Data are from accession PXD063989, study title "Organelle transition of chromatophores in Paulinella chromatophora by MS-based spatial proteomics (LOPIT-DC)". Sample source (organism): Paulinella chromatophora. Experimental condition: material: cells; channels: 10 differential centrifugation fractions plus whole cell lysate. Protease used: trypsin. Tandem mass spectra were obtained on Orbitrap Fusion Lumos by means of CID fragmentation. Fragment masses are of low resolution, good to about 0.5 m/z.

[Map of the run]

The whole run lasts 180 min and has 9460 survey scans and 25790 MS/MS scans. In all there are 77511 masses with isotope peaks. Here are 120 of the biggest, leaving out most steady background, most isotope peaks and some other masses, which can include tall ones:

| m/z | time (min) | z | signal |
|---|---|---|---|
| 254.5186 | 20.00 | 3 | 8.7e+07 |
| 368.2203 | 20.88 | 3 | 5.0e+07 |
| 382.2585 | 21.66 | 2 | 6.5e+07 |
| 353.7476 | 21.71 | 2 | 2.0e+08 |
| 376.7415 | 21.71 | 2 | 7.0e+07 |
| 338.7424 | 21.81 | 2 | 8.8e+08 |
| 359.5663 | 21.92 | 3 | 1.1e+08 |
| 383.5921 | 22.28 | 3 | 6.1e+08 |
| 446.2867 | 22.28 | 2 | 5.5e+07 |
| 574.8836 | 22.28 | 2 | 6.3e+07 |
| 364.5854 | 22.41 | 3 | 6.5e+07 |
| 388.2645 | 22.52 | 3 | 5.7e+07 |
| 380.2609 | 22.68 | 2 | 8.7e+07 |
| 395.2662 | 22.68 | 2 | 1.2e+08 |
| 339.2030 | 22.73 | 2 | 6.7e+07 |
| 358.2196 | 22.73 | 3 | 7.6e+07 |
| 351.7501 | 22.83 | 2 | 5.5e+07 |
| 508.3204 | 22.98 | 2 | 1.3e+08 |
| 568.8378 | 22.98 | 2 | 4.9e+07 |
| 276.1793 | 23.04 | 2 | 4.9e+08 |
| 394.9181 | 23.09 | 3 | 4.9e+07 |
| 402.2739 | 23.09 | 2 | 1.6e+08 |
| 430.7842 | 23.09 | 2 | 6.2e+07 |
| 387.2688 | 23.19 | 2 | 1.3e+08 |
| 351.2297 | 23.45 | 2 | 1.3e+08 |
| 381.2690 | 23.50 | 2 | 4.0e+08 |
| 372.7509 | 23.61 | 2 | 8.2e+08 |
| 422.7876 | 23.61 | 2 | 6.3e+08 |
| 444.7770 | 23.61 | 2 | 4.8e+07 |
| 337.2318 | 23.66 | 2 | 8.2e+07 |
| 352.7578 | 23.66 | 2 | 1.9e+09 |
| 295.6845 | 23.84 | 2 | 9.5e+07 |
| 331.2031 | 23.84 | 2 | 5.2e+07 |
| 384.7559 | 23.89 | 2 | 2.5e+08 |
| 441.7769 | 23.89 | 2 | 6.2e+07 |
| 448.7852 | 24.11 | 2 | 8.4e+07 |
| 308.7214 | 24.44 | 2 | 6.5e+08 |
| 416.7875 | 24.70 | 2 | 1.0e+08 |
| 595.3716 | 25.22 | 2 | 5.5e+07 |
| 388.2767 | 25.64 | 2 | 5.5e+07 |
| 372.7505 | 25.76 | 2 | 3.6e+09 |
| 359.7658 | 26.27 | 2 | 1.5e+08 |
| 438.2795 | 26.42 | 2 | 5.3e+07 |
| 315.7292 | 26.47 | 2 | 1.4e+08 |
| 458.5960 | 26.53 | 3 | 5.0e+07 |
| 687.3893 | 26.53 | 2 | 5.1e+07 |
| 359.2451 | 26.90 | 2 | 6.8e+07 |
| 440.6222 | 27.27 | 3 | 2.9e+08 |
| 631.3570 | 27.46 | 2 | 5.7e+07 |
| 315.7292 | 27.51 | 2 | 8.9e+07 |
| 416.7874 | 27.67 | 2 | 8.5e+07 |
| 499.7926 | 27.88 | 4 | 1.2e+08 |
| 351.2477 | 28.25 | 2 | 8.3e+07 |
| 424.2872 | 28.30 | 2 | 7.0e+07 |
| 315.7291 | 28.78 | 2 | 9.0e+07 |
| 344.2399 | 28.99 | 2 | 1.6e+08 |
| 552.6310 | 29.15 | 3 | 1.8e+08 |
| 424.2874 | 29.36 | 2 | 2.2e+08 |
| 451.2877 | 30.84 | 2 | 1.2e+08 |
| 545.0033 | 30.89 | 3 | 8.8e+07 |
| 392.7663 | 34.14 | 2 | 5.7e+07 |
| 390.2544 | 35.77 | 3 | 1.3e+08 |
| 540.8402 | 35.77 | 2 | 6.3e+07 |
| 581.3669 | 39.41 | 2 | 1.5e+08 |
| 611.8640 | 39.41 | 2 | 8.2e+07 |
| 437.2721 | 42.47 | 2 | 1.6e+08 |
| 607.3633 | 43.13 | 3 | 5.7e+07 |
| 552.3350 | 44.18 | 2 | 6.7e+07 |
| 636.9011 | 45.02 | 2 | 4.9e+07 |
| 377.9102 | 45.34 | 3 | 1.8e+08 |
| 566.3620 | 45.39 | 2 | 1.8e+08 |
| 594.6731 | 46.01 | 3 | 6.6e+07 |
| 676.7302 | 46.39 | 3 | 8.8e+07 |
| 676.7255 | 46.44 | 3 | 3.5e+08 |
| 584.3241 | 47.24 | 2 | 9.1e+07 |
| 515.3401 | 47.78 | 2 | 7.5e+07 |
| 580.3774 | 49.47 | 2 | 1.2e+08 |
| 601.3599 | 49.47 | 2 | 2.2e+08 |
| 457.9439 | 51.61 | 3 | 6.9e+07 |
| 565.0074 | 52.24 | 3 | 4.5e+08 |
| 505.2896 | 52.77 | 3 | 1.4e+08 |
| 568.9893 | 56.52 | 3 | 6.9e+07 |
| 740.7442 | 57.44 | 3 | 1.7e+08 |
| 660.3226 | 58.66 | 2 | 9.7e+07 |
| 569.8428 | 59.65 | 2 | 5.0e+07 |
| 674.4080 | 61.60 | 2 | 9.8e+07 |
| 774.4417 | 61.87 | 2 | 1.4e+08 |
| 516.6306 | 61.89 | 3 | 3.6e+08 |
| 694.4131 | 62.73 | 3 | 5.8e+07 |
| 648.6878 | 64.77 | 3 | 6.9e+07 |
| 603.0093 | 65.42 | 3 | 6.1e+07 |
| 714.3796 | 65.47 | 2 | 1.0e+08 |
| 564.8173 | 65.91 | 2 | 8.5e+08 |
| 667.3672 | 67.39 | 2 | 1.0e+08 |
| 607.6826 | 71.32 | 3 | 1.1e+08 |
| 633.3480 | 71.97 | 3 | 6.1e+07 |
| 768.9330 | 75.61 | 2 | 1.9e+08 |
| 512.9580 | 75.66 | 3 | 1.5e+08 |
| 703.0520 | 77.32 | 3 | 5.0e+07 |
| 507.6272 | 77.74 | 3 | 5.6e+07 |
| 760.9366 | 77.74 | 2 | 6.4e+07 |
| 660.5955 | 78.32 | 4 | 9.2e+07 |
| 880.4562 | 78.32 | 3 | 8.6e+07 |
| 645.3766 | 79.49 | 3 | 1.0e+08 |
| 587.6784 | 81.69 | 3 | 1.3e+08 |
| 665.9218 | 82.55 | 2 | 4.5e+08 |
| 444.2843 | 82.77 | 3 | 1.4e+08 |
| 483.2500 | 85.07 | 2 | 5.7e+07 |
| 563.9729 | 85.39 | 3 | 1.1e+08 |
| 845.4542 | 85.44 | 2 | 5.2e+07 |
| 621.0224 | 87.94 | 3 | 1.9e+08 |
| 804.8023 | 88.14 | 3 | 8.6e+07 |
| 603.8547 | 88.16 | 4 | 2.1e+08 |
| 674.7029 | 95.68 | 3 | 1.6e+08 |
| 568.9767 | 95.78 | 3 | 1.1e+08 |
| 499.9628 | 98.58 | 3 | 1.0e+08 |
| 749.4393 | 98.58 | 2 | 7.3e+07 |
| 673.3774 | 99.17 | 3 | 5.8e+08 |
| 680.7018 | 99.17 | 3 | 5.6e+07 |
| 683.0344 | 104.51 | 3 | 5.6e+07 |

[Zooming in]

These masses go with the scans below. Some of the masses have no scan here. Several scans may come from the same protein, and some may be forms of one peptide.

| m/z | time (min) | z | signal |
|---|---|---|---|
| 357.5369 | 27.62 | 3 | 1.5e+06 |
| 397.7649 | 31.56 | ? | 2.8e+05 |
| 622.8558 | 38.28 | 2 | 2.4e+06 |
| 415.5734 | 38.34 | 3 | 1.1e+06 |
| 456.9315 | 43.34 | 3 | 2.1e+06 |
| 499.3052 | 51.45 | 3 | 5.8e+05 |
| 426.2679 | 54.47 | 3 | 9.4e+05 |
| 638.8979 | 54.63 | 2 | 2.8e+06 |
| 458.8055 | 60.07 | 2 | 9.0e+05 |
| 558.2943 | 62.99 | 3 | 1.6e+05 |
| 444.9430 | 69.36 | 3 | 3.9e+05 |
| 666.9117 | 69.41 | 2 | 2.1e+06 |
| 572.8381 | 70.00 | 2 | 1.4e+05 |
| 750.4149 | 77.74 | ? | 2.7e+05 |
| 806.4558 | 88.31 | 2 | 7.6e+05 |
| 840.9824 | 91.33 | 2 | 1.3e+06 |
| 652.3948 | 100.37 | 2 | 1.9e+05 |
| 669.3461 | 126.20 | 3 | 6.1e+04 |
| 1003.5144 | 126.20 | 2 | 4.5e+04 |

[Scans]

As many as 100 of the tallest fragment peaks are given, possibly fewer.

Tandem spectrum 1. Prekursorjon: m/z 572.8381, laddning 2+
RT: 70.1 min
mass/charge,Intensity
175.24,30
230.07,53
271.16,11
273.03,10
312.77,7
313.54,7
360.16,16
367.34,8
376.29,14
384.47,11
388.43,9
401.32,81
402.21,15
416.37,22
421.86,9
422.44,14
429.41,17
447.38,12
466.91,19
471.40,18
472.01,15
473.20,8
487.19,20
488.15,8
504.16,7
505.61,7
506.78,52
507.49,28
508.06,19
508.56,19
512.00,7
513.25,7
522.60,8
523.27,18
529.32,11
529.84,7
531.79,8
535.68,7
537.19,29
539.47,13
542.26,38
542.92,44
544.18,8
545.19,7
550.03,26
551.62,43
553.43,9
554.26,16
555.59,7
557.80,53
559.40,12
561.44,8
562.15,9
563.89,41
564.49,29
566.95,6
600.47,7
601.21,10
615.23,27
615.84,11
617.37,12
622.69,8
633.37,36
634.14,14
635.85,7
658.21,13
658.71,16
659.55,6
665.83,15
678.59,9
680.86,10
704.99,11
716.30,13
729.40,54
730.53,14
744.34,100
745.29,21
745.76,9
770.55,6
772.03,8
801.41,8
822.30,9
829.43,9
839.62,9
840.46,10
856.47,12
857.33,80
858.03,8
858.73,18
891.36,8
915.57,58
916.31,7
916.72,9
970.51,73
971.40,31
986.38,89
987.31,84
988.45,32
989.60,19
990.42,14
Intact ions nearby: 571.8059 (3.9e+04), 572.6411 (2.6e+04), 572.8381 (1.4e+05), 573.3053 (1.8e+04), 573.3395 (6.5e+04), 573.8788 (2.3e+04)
Fragment ions:
y1 175.24
y3 401.32
y5 658.21
y6 729.40
b1 416.37
b2 487.19
b3 615.23
b4 744.34
b5 857.33
b6 970.51
y2-NH3 271.16
y4-NH3 513.25
b5-NH3 840.46
precursor-H2O^2 563.89
y3 M+1 402.21
b2 M+1 488.15
y6 M+1 730.53
b4 M+1 745.29
b6 M+1 971.40
Peptide: (tmt)-WAQEILR (more likely than not, 80%)

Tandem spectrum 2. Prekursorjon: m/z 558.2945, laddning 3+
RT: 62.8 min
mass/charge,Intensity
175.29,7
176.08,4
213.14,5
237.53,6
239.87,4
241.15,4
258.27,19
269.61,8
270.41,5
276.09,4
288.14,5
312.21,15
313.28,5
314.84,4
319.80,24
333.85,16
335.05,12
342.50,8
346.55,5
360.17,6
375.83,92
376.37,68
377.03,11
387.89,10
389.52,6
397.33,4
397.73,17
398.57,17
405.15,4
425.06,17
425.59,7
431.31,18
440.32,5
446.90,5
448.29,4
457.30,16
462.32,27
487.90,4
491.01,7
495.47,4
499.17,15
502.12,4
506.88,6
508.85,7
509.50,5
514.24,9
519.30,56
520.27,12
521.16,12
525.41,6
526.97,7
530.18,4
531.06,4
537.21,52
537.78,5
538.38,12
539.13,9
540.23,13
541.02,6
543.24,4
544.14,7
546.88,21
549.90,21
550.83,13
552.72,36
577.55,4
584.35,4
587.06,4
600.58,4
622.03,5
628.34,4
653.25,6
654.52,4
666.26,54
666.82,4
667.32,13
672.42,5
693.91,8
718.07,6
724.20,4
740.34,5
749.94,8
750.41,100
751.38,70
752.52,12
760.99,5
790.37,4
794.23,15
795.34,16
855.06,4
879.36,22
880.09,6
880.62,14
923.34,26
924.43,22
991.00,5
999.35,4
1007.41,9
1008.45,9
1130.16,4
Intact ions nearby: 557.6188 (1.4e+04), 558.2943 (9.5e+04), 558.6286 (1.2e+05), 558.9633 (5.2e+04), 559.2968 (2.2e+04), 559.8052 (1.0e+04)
Fragment ions:
y2 312.21
y3 425.06
y4^2 269.61
y5 653.25
y6 750.41
y6^2 375.83
y7 879.36
y7^2 440.32
y8 1007.41
b2 448.29
b3 519.30
b4 666.26
b5 794.23
b6 923.34
b6^2 462.32
b11^2 749.94
y4-NH3 521.16
Peptide: (tmt)-AM(ox)AFQEPDLLHR (almost certain, 99%)

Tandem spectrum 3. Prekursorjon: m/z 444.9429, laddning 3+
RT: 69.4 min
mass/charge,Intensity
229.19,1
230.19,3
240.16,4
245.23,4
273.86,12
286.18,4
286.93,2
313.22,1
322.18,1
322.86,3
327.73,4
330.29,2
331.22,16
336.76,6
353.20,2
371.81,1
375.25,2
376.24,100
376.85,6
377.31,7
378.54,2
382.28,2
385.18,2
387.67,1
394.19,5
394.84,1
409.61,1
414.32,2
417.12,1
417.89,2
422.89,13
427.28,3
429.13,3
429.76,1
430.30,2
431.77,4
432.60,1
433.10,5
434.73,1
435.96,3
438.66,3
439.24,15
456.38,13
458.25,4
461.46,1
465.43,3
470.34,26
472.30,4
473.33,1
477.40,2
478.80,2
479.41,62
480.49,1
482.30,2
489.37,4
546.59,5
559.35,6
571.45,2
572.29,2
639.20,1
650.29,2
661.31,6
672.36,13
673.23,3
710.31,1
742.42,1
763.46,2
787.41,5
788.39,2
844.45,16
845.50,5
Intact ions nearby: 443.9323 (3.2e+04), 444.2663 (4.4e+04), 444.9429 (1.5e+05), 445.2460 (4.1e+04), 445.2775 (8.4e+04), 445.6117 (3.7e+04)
Fragment ions:
y1 376.24
y2 489.37
y3^2 273.86
y4 661.31
y4^2 331.22
b2 458.25
b3 559.35
b4 672.36
b4^2 336.76
b5 787.41
b5^2 394.19
b6 844.45
b6^2 422.89
b7^2 479.41
y2-NH3 472.30
b7-H2O^2 470.34
precursor-H2O^3 439.24
y2-NH3 M+1 473.33
b4 M+1 673.23
b5 M+1 788.39
b6 M+1 845.50
Peptide: (tmt)-VETIDGLK(tmt) (almost certain, 99%)

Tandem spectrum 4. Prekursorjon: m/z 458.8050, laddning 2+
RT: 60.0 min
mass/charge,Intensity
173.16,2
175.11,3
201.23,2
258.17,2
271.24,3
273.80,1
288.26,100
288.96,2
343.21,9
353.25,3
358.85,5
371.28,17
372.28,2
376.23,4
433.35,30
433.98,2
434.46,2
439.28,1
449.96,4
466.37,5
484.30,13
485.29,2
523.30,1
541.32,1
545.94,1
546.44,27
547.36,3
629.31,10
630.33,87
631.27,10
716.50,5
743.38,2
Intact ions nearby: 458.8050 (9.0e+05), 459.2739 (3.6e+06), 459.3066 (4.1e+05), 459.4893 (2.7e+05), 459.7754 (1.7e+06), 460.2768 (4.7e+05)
Fragment ions:
y1 376.23
y2 433.35
y3 546.44
y5 716.50
y5^2 358.85
b2 201.23
b3 258.17
b4 371.28
b5 484.30
b6 541.32
b4-H2O 353.25
b5-H2O 466.37
a2 173.16
a4 343.21
precursor-H2O^2 449.96
b4 M+1 372.28
b5 M+1 485.29
y3 M+1 547.36
Peptide: SIGILGK(tmt) (almost certain, 99%)

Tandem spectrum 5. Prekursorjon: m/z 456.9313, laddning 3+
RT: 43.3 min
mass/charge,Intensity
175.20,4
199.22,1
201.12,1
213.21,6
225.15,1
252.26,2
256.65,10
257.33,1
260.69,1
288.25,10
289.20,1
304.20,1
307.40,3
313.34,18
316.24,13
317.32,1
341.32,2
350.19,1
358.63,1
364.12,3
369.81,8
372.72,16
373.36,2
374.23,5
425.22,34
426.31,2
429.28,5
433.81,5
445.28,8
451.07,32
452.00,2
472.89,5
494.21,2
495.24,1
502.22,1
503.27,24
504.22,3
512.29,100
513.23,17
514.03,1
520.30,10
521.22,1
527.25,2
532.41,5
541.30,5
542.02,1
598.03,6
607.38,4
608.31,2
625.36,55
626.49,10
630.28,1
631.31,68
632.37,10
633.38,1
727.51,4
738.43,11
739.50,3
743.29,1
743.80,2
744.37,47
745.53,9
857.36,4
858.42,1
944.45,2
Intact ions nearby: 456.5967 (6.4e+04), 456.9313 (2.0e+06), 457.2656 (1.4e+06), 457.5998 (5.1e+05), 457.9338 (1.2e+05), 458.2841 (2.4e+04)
Fragment ions:
y1 175.20
y2 288.25
y3 425.22
y3^2 213.21
y4 512.29
y4^2 256.65
y5 625.36
y5^2 313.34
y6 738.43
y6^2 369.81
y7^2 433.81
b2 374.23
b3 503.27
b4 631.31
b4^2 316.24
b5 744.37
b5^2 372.72
b6 857.36
b6^2 429.28
b7 944.45
b7^2 472.89
b8^2 541.30
b9^2 598.03
y5-H2O 607.38
b8-H2O^2 532.41
precursor-H2O^3 451.07
y3 M+1 426.31
b3 M+1 504.22
y4 M+1 513.23
y5-H2O M+1 608.31
y5 M+1 626.49
b4 M+1 632.37
y6 M+1 739.50
b5 M+1 745.53
b6 M+1 858.42
Peptide: (tmt)-SGEQLLSHLR (almost certain, 99%)

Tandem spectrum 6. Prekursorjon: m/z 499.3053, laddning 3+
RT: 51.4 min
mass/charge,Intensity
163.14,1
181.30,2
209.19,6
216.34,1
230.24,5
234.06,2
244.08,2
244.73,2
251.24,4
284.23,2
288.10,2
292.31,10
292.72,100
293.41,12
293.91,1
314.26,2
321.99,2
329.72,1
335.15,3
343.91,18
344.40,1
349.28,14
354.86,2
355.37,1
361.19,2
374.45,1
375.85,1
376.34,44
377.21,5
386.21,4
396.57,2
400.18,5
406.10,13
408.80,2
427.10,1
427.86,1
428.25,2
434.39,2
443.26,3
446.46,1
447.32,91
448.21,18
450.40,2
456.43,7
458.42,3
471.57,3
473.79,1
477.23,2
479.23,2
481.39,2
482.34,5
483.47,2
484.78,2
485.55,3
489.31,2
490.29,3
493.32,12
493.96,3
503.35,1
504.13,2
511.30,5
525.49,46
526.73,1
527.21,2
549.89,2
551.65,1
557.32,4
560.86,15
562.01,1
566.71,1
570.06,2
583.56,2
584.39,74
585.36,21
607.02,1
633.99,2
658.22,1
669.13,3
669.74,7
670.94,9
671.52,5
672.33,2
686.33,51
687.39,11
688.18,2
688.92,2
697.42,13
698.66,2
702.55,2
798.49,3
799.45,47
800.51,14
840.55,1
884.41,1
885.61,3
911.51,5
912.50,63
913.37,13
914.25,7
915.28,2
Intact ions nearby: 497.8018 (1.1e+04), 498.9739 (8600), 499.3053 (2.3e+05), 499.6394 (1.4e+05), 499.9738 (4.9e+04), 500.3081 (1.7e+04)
Fragment ions:
y1 376.34
y2 447.32
y3 584.39
y3^2 292.72
y4 697.42
y4^2 349.28
y5^2 406.10
y7^2 527.21
b2 443.26
b3 557.32
b4 686.33
b4^2 343.91
b5 799.45
b5^2 400.18
b6 912.50
b7^2 525.49
b8^2 560.86
precursor-H2O^3 493.32
y1 M+1 377.21
y2 M+1 448.21
y3 M+1 585.36
b4 M+1 687.39
b5 M+1 800.51
b6 M+1 913.37
Peptide: (tmt)-NVNELIHAK(tmt) (almost certain, 99%)

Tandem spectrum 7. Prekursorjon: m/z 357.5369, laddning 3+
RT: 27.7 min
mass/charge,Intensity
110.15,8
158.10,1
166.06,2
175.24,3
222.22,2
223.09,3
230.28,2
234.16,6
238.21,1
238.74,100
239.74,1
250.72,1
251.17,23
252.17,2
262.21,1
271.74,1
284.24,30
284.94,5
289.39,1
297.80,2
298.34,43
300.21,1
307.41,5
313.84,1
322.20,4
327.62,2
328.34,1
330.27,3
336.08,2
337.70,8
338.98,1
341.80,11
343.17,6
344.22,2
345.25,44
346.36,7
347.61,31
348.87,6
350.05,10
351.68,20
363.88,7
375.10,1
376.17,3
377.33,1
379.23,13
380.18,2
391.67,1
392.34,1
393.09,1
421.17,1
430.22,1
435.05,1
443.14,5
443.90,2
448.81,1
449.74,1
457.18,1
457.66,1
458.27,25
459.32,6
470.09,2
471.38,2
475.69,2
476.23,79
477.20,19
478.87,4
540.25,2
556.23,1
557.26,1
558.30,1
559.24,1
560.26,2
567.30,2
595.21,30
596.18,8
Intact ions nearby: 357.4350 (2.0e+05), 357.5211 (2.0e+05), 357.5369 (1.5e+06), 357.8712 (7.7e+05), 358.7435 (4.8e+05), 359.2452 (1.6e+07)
Fragment ions:
y1 175.24
y2 322.20
y3 379.23
y4 476.23
y4^2 238.74
y6^2 363.88
b1 345.25
b2 458.27
b3 595.21
b3^2 298.34
a3 567.30
precursor-H2O^3 351.68
immonium H 110.15
y3 M+1 380.18
b2 M+1 459.32
y4 M+1 477.20
b3 M+1 596.18
Peptide: (tmt)-DLHPGFR (highly likely, 90%)

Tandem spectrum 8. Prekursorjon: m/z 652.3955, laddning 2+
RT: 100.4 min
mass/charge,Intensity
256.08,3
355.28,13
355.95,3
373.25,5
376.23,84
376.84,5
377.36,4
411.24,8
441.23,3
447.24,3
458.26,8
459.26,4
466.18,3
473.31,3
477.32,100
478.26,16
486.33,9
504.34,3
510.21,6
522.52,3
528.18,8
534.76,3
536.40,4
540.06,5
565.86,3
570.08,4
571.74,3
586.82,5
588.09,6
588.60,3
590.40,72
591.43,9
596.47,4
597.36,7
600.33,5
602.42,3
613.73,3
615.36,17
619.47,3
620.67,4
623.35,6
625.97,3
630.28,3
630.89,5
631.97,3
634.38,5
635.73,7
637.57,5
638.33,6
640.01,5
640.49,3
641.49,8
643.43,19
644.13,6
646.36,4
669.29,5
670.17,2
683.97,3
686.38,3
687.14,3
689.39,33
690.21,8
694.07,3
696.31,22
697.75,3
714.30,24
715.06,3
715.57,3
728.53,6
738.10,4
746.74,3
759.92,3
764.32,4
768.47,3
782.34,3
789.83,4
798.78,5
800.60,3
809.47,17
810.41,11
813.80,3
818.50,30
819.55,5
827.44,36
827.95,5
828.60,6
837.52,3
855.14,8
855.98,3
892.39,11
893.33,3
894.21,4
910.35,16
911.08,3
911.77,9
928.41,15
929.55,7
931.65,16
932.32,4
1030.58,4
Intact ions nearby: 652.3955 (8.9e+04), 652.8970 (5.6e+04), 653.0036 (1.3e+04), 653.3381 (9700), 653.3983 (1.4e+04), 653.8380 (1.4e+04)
Fragment ions:
y1 376.23
y2 477.32
y3 590.40
y4 689.39
y5 818.50
y6 931.65
y7 1030.58
b3 373.25
b4 486.33
b5 615.36
b6 714.30
b7 827.44
b8 928.41
b2-H2O 256.08
b3-H2O 355.28
b5-H2O 597.36
b6-H2O 696.31
b7-H2O 809.47
b8-H2O 910.35
a4 458.26
precursor-H2O^2 643.43
y2 M+1 478.26
y3 M+1 591.43
y4 M+1 690.21
b7-H2O M+1 810.41
y5 M+1 819.55
b8 M+1 929.55
Peptide: WSVIEVITK(tmt) (almost certain, 99%)

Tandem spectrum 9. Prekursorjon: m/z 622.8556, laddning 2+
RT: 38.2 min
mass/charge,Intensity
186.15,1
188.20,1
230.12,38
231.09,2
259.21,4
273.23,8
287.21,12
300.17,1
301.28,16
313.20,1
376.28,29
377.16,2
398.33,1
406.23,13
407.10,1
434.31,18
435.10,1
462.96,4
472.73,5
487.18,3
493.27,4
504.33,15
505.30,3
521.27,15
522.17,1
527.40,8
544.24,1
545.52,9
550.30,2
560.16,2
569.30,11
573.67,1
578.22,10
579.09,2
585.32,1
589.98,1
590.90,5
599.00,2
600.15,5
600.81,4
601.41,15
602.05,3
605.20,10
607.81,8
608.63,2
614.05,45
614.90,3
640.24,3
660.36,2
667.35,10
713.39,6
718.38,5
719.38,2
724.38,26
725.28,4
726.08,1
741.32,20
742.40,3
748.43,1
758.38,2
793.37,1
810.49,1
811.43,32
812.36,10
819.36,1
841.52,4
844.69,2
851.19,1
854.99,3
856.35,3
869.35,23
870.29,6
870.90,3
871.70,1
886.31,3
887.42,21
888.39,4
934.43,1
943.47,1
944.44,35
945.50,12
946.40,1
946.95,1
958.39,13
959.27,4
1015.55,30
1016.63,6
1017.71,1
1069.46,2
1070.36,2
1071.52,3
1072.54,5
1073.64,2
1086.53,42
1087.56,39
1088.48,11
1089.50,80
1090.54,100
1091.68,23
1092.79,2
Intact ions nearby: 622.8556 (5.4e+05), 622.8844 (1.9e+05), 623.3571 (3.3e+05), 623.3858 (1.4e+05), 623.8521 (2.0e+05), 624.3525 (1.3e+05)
Fragment ions:
y1 376.28
y2 504.33
y3 667.35
y4 724.38
y5 811.43
y6 958.39
b1 287.21
b2 434.31
b3 521.27
b4 578.22
b5 741.32
b6 869.35
a1 259.21
a2 406.23
a3 493.27
a5 713.39
a6 841.52
precursor-H2O^2 614.05
y1 M+1 377.16
y2 M+1 505.30
b3 M+1 522.17
b4 M+1 579.09
y4 M+1 725.28
b5 M+1 742.40
y5 M+1 812.36
b6 M+1 870.29
y6 M+1 959.27
Peptide: (tmt)-GFSGYQK(tmt) (almost certain, 98%)

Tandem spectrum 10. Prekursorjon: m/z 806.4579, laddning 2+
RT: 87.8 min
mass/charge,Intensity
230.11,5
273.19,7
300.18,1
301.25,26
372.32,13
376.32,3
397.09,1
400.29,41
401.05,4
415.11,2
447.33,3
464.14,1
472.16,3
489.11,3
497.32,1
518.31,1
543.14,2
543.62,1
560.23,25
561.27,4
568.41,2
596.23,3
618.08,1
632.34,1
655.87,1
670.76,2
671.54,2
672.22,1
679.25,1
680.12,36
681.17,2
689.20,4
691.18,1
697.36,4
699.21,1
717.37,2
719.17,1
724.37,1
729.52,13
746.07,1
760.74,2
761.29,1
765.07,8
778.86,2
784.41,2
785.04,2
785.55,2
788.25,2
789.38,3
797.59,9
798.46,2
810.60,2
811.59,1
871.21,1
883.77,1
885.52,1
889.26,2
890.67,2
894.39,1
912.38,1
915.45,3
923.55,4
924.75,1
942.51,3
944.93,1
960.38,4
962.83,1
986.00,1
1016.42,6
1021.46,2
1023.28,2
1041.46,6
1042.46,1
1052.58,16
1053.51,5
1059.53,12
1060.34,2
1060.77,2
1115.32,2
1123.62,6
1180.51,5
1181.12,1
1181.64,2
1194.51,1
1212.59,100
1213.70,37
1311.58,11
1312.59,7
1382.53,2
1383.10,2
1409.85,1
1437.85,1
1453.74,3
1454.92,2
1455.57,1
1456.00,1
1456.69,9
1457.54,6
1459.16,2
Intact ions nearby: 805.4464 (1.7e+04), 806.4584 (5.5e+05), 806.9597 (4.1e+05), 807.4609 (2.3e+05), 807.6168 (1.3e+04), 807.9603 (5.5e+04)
Fragment ions:
y4 489.11
y5 560.23
y6 689.20
y8 915.45
y9 1016.42
y11 1212.59
y12 1311.58
b1 301.25
b2 400.29
b4 596.23
b5 697.36
b7 923.55
b8 1052.58
b9 1123.62
b10 1180.51
y4-NH3 472.16
a1 273.19
a2 372.32
precursor-H2O^2 797.59
y5 M+1 561.27
b7 M+1 924.75
b8 M+1 1053.51
y11 M+1 1213.70
y12 M+1 1312.59
Peptide: (tmt)-AVPVTLIEAGPC(cam)R (almost certain, 99%)

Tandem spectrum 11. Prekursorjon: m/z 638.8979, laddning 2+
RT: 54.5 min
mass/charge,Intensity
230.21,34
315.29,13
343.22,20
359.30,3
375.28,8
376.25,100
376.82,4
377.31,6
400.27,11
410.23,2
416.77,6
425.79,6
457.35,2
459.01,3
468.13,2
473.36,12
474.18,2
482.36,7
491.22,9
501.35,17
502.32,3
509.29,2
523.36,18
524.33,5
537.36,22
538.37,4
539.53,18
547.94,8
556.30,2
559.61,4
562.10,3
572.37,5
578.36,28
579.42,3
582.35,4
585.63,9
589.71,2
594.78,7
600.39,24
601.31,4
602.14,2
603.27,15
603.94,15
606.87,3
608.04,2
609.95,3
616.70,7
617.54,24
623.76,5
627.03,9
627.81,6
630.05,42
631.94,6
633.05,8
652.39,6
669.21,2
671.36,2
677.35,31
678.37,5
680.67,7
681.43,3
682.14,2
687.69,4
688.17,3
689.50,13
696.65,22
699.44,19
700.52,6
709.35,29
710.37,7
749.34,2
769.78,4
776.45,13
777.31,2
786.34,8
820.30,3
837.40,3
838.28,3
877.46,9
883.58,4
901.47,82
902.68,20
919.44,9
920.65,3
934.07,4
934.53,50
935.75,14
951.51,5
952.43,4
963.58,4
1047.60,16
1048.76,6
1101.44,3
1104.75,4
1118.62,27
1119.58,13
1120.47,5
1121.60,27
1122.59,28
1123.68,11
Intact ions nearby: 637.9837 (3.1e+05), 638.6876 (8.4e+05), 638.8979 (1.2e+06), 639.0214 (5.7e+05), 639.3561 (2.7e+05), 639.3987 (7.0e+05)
Fragment ions:
y1 376.25
y2 491.22
y3 578.36
y4 677.35
y5 776.45
y6 877.46
y7 934.53
b1 343.22
b2 400.27
b3 501.35
b4 600.39
b5 699.44
b7 901.47
y1-NH3 359.30
b4-H2O 582.35
b7-H2O 883.58
a1 315.29
a4 572.37
a3 or y2-H2O 473.36
precursor-H2O^2 630.05
b3 M+1 502.32
y3 M+1 579.42
b4 M+1 601.31
y4 M+1 678.37
b5 M+1 700.52
y5 M+1 777.31
Peptide: (tmt)-IGTVVSDK(tmt) (almost certain, 99%)

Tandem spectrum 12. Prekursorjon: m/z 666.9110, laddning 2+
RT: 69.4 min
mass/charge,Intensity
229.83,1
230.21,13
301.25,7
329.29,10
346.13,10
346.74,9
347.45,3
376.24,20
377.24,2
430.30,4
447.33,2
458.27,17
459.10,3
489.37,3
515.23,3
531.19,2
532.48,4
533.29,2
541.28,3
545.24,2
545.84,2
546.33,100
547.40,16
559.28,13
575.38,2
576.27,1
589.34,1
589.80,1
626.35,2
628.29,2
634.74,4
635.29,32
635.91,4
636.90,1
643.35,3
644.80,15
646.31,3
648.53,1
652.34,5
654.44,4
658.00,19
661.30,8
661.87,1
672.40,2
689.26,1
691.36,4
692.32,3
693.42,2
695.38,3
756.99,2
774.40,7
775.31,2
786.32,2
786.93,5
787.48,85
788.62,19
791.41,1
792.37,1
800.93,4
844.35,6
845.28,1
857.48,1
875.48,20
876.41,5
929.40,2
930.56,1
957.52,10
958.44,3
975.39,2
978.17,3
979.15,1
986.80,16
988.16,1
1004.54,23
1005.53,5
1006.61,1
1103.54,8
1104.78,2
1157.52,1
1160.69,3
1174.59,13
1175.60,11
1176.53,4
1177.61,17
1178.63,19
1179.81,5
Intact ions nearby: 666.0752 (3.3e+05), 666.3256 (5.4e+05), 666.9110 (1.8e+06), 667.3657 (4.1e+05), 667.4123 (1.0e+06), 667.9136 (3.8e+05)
The same neutral mass as scan 3, at another charge and at about the same time. Shared peaks include that scan's b2, b3, b4, b5, b6, y1, y2 and y4.
Fragment ions:
y1 376.24
y2 489.37
y3 546.33
y4 661.30
y5 774.40
y6 875.48
y7 1004.54
b1 329.29
b2 458.27
b3 559.28
b4 672.40
b5 787.48
b6 844.35
b7 957.52
y4-H2O 643.35
b3-H2O 541.28
b4-H2O 654.44
a1 301.25
a2 430.30
precursor-H2O^2 658.00
y1 M+1 377.24
b2 M+1 459.10
y3 M+1 547.40
y5 M+1 775.31
b5 M+1 788.62
b6 M+1 845.28
y6 M+1 876.41
b7 M+1 958.44
y7 M+1 1005.53
Peptide: (tmt)-VETIDGLK(tmt) (almost certain, 99%)

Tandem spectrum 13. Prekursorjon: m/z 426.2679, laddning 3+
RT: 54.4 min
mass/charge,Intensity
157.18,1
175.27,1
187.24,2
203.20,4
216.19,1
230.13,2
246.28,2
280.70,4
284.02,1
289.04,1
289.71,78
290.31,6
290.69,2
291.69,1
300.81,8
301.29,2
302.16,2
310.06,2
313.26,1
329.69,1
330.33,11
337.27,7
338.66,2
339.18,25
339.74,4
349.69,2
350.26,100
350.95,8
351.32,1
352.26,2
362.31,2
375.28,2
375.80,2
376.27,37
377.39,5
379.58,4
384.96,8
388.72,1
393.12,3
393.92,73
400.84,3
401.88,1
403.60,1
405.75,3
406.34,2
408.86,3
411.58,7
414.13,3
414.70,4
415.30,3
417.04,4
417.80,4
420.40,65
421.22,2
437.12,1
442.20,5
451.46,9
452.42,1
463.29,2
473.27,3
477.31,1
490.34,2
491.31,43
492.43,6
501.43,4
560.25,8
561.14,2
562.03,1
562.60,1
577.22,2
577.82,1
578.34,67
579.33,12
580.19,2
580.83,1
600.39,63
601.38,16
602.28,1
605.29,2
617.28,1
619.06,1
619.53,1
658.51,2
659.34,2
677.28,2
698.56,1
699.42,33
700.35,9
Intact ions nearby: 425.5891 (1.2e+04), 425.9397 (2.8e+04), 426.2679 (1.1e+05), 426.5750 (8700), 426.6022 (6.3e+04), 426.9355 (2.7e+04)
Same neutral mass as scan 11, in a different charge state and at about the same time. The peaks in common include that scan's b3, b4, b5, y1, y2 and y3.
Fragment ions:
y1 376.27
y2 491.31
y3 578.34
y3^2 289.71
y4^2 339.18
b3 501.43
b4 600.39
b4^2 300.81
b5 699.42
b5^2 350.26
b6^2 393.92
b7^2 451.46
y3-H2O 560.25
y4-H2O^2 330.33
precursor-H2O^3 420.40
y1 M+1 377.39
y2 M+1 492.43
y3-H2O M+1 561.14
y3 M+1 579.33
b4 M+1 601.38
b5 M+1 700.35
Peptide: (tmt)-IGTVVSDK(tmt) (almost certain, 98%)

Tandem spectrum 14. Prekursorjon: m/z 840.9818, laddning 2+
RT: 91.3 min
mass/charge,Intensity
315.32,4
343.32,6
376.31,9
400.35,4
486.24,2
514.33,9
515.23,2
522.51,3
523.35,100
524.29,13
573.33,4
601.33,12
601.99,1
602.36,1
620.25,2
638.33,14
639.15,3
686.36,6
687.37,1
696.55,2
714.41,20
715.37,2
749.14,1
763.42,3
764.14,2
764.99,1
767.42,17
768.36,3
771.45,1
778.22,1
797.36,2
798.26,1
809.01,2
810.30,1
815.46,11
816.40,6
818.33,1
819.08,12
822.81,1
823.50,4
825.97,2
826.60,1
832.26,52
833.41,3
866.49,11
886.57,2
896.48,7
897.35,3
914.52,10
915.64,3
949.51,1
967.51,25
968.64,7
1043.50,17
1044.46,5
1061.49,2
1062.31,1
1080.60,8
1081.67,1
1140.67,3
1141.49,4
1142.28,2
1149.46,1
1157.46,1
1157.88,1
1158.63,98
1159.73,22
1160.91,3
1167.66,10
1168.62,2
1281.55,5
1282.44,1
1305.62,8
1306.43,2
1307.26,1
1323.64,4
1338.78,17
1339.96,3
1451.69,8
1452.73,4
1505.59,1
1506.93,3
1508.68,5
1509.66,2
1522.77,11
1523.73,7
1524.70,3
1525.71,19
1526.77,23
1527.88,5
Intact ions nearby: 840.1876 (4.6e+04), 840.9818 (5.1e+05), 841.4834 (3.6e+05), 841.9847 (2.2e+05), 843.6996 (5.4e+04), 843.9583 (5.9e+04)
Fragment ions:
y1 376.31
y2 523.35
y3 638.33
y4 767.42
y5 866.49
y6 967.51
y7 1080.60
y8 1167.66
y9 1281.55
y10 1338.78
b1 343.32
b2 400.35
b3 514.33
b4 601.33
b5 714.41
b6 815.46
b7 914.52
b8 1043.50
b9 1158.63
b10 1305.62
b5-H2O 696.55
b6-H2O 797.36
b7-H2O 896.48
b9-H2O 1140.67
b9-NH3 1141.49
a1 315.32
a4 573.33
precursor-H2O^2 832.26
b3 M+1 515.23
y2 M+1 524.29
y3 M+1 639.15
b5 M+1 715.37
y4 M+1 768.36
b6-H2O M+1 798.26
b6 M+1 816.40
b7-H2O M+1 897.35
b7 M+1 915.64
y6 M+1 968.64
b8 M+1 1044.46
y7 M+1 1081.67
b9 M+1 1159.73
y8 M+1 1168.62
y9 M+1 1282.44
b10 M+1 1306.43
y10 M+1 1339.96
Peptide: (tmt)-LGNSITVEDFK(tmt) (almost certain, 99%)

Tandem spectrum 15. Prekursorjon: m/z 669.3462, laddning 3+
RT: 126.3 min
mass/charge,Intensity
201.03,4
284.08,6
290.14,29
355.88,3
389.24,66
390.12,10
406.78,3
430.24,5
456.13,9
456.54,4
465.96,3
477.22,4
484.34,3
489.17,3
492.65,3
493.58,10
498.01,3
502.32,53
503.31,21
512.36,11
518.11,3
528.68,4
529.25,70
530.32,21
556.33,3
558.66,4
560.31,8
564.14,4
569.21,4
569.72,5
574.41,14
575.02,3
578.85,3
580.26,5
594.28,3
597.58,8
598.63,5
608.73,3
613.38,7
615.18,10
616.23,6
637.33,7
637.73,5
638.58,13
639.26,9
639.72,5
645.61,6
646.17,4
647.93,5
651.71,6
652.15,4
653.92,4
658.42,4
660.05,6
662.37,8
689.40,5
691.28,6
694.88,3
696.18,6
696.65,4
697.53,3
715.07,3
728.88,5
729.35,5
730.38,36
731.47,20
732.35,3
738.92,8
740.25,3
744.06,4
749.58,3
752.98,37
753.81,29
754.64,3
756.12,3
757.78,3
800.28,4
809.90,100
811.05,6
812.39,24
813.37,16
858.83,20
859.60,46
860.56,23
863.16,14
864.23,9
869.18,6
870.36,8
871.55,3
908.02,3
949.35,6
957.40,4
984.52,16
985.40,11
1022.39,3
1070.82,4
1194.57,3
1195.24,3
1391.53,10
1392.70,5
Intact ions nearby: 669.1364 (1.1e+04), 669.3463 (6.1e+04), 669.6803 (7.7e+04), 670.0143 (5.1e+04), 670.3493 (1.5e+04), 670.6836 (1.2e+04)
Fragment ions:
y2 290.14
y3 389.24
y4 502.32
y6 730.38
y7^2 430.24
y9^2 569.21
y10 1194.57
y10^2 597.58
b2 529.25
b4 812.39
b6 984.52
b7^2 574.41
b8^2 639.26
b9 1391.53
b10^2 752.98
b11^2 809.90
b12^2 858.83
y9-H2O^2 560.31
y3 M+1 390.12
y4 M+1 503.31
b2 M+1 530.32
y6 M+1 731.47
b6 M+1 985.40
b9 M+1 1392.70
Peptide: (tmt)-WIPWGDYEDILVDR (almost certain, 99%)

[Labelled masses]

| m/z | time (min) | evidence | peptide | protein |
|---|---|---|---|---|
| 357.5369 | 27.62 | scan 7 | (tmt)-DLHPGFR | hemE |
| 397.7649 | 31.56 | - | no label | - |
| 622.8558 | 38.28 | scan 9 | (tmt)-GFSGYQK(tmt) | rpl3 |
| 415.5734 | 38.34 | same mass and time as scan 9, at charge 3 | (tmt)-GFSGYQK(tmt) | rpl3 |
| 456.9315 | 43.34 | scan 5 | (tmt)-SGEQLLSHLR | rpl3 |
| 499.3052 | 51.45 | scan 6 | (tmt)-NVNELIHAK(tmt) | hemE |
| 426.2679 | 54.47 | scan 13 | (tmt)-IGTVVSDK(tmt) | rps17 |
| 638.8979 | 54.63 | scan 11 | (tmt)-IGTVVSDK(tmt) | rps17 |
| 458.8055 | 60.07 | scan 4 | SIGILGK(tmt) | rpl3 |
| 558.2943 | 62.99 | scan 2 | (tmt)-AM(ox)AFQEPDLLHR | hemE |
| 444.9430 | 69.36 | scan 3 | (tmt)-VETIDGLK(tmt) | rpl3 |
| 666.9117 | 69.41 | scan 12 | (tmt)-VETIDGLK(tmt) | rpl3 |
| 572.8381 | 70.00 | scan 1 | (tmt)-WAQEILR (uncertain) | menB, if the peptide is right |
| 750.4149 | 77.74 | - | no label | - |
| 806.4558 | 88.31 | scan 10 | (tmt)-AVPVTLIEAGPC(cam)R | rpl3 |
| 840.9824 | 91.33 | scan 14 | (tmt)-LGNSITVEDFK(tmt) | rpl3 |
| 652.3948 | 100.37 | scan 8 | WSVIEVITK(tmt) | rps17 |
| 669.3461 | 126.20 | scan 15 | (tmt)-WIPWGDYEDILVDR | menB |
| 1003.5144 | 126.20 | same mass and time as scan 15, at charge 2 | (tmt)-WIPWGDYEDILVDR | menB |

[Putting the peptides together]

- Scans 2, 6 and 7: 3 peptides of Uroporphyrinogen decarboxylase (hemE, B1X5Q7, Paulinella chromatophora). These scans cover residues 40-46, 168-179 and 343-351 of its 355 residues.
- Scans 3, 4, 5, 9, 10, 12 and 14: 6 peptides of Large ribosomal subunit protein uL3c (rpl3, B1X508, Paulinella chromatophora). These scans cover residues 2-8, 22-34, 72-81, 85-103 and 118-124 of its 218 residues.
- Scans 8, 11 and 13: 2 peptides of Small ribosomal subunit protein uS17c (rps17, B1X4Z9, Paulinella chromatophora). These scans cover residues 7-14 and 71-79 of its 83 residues.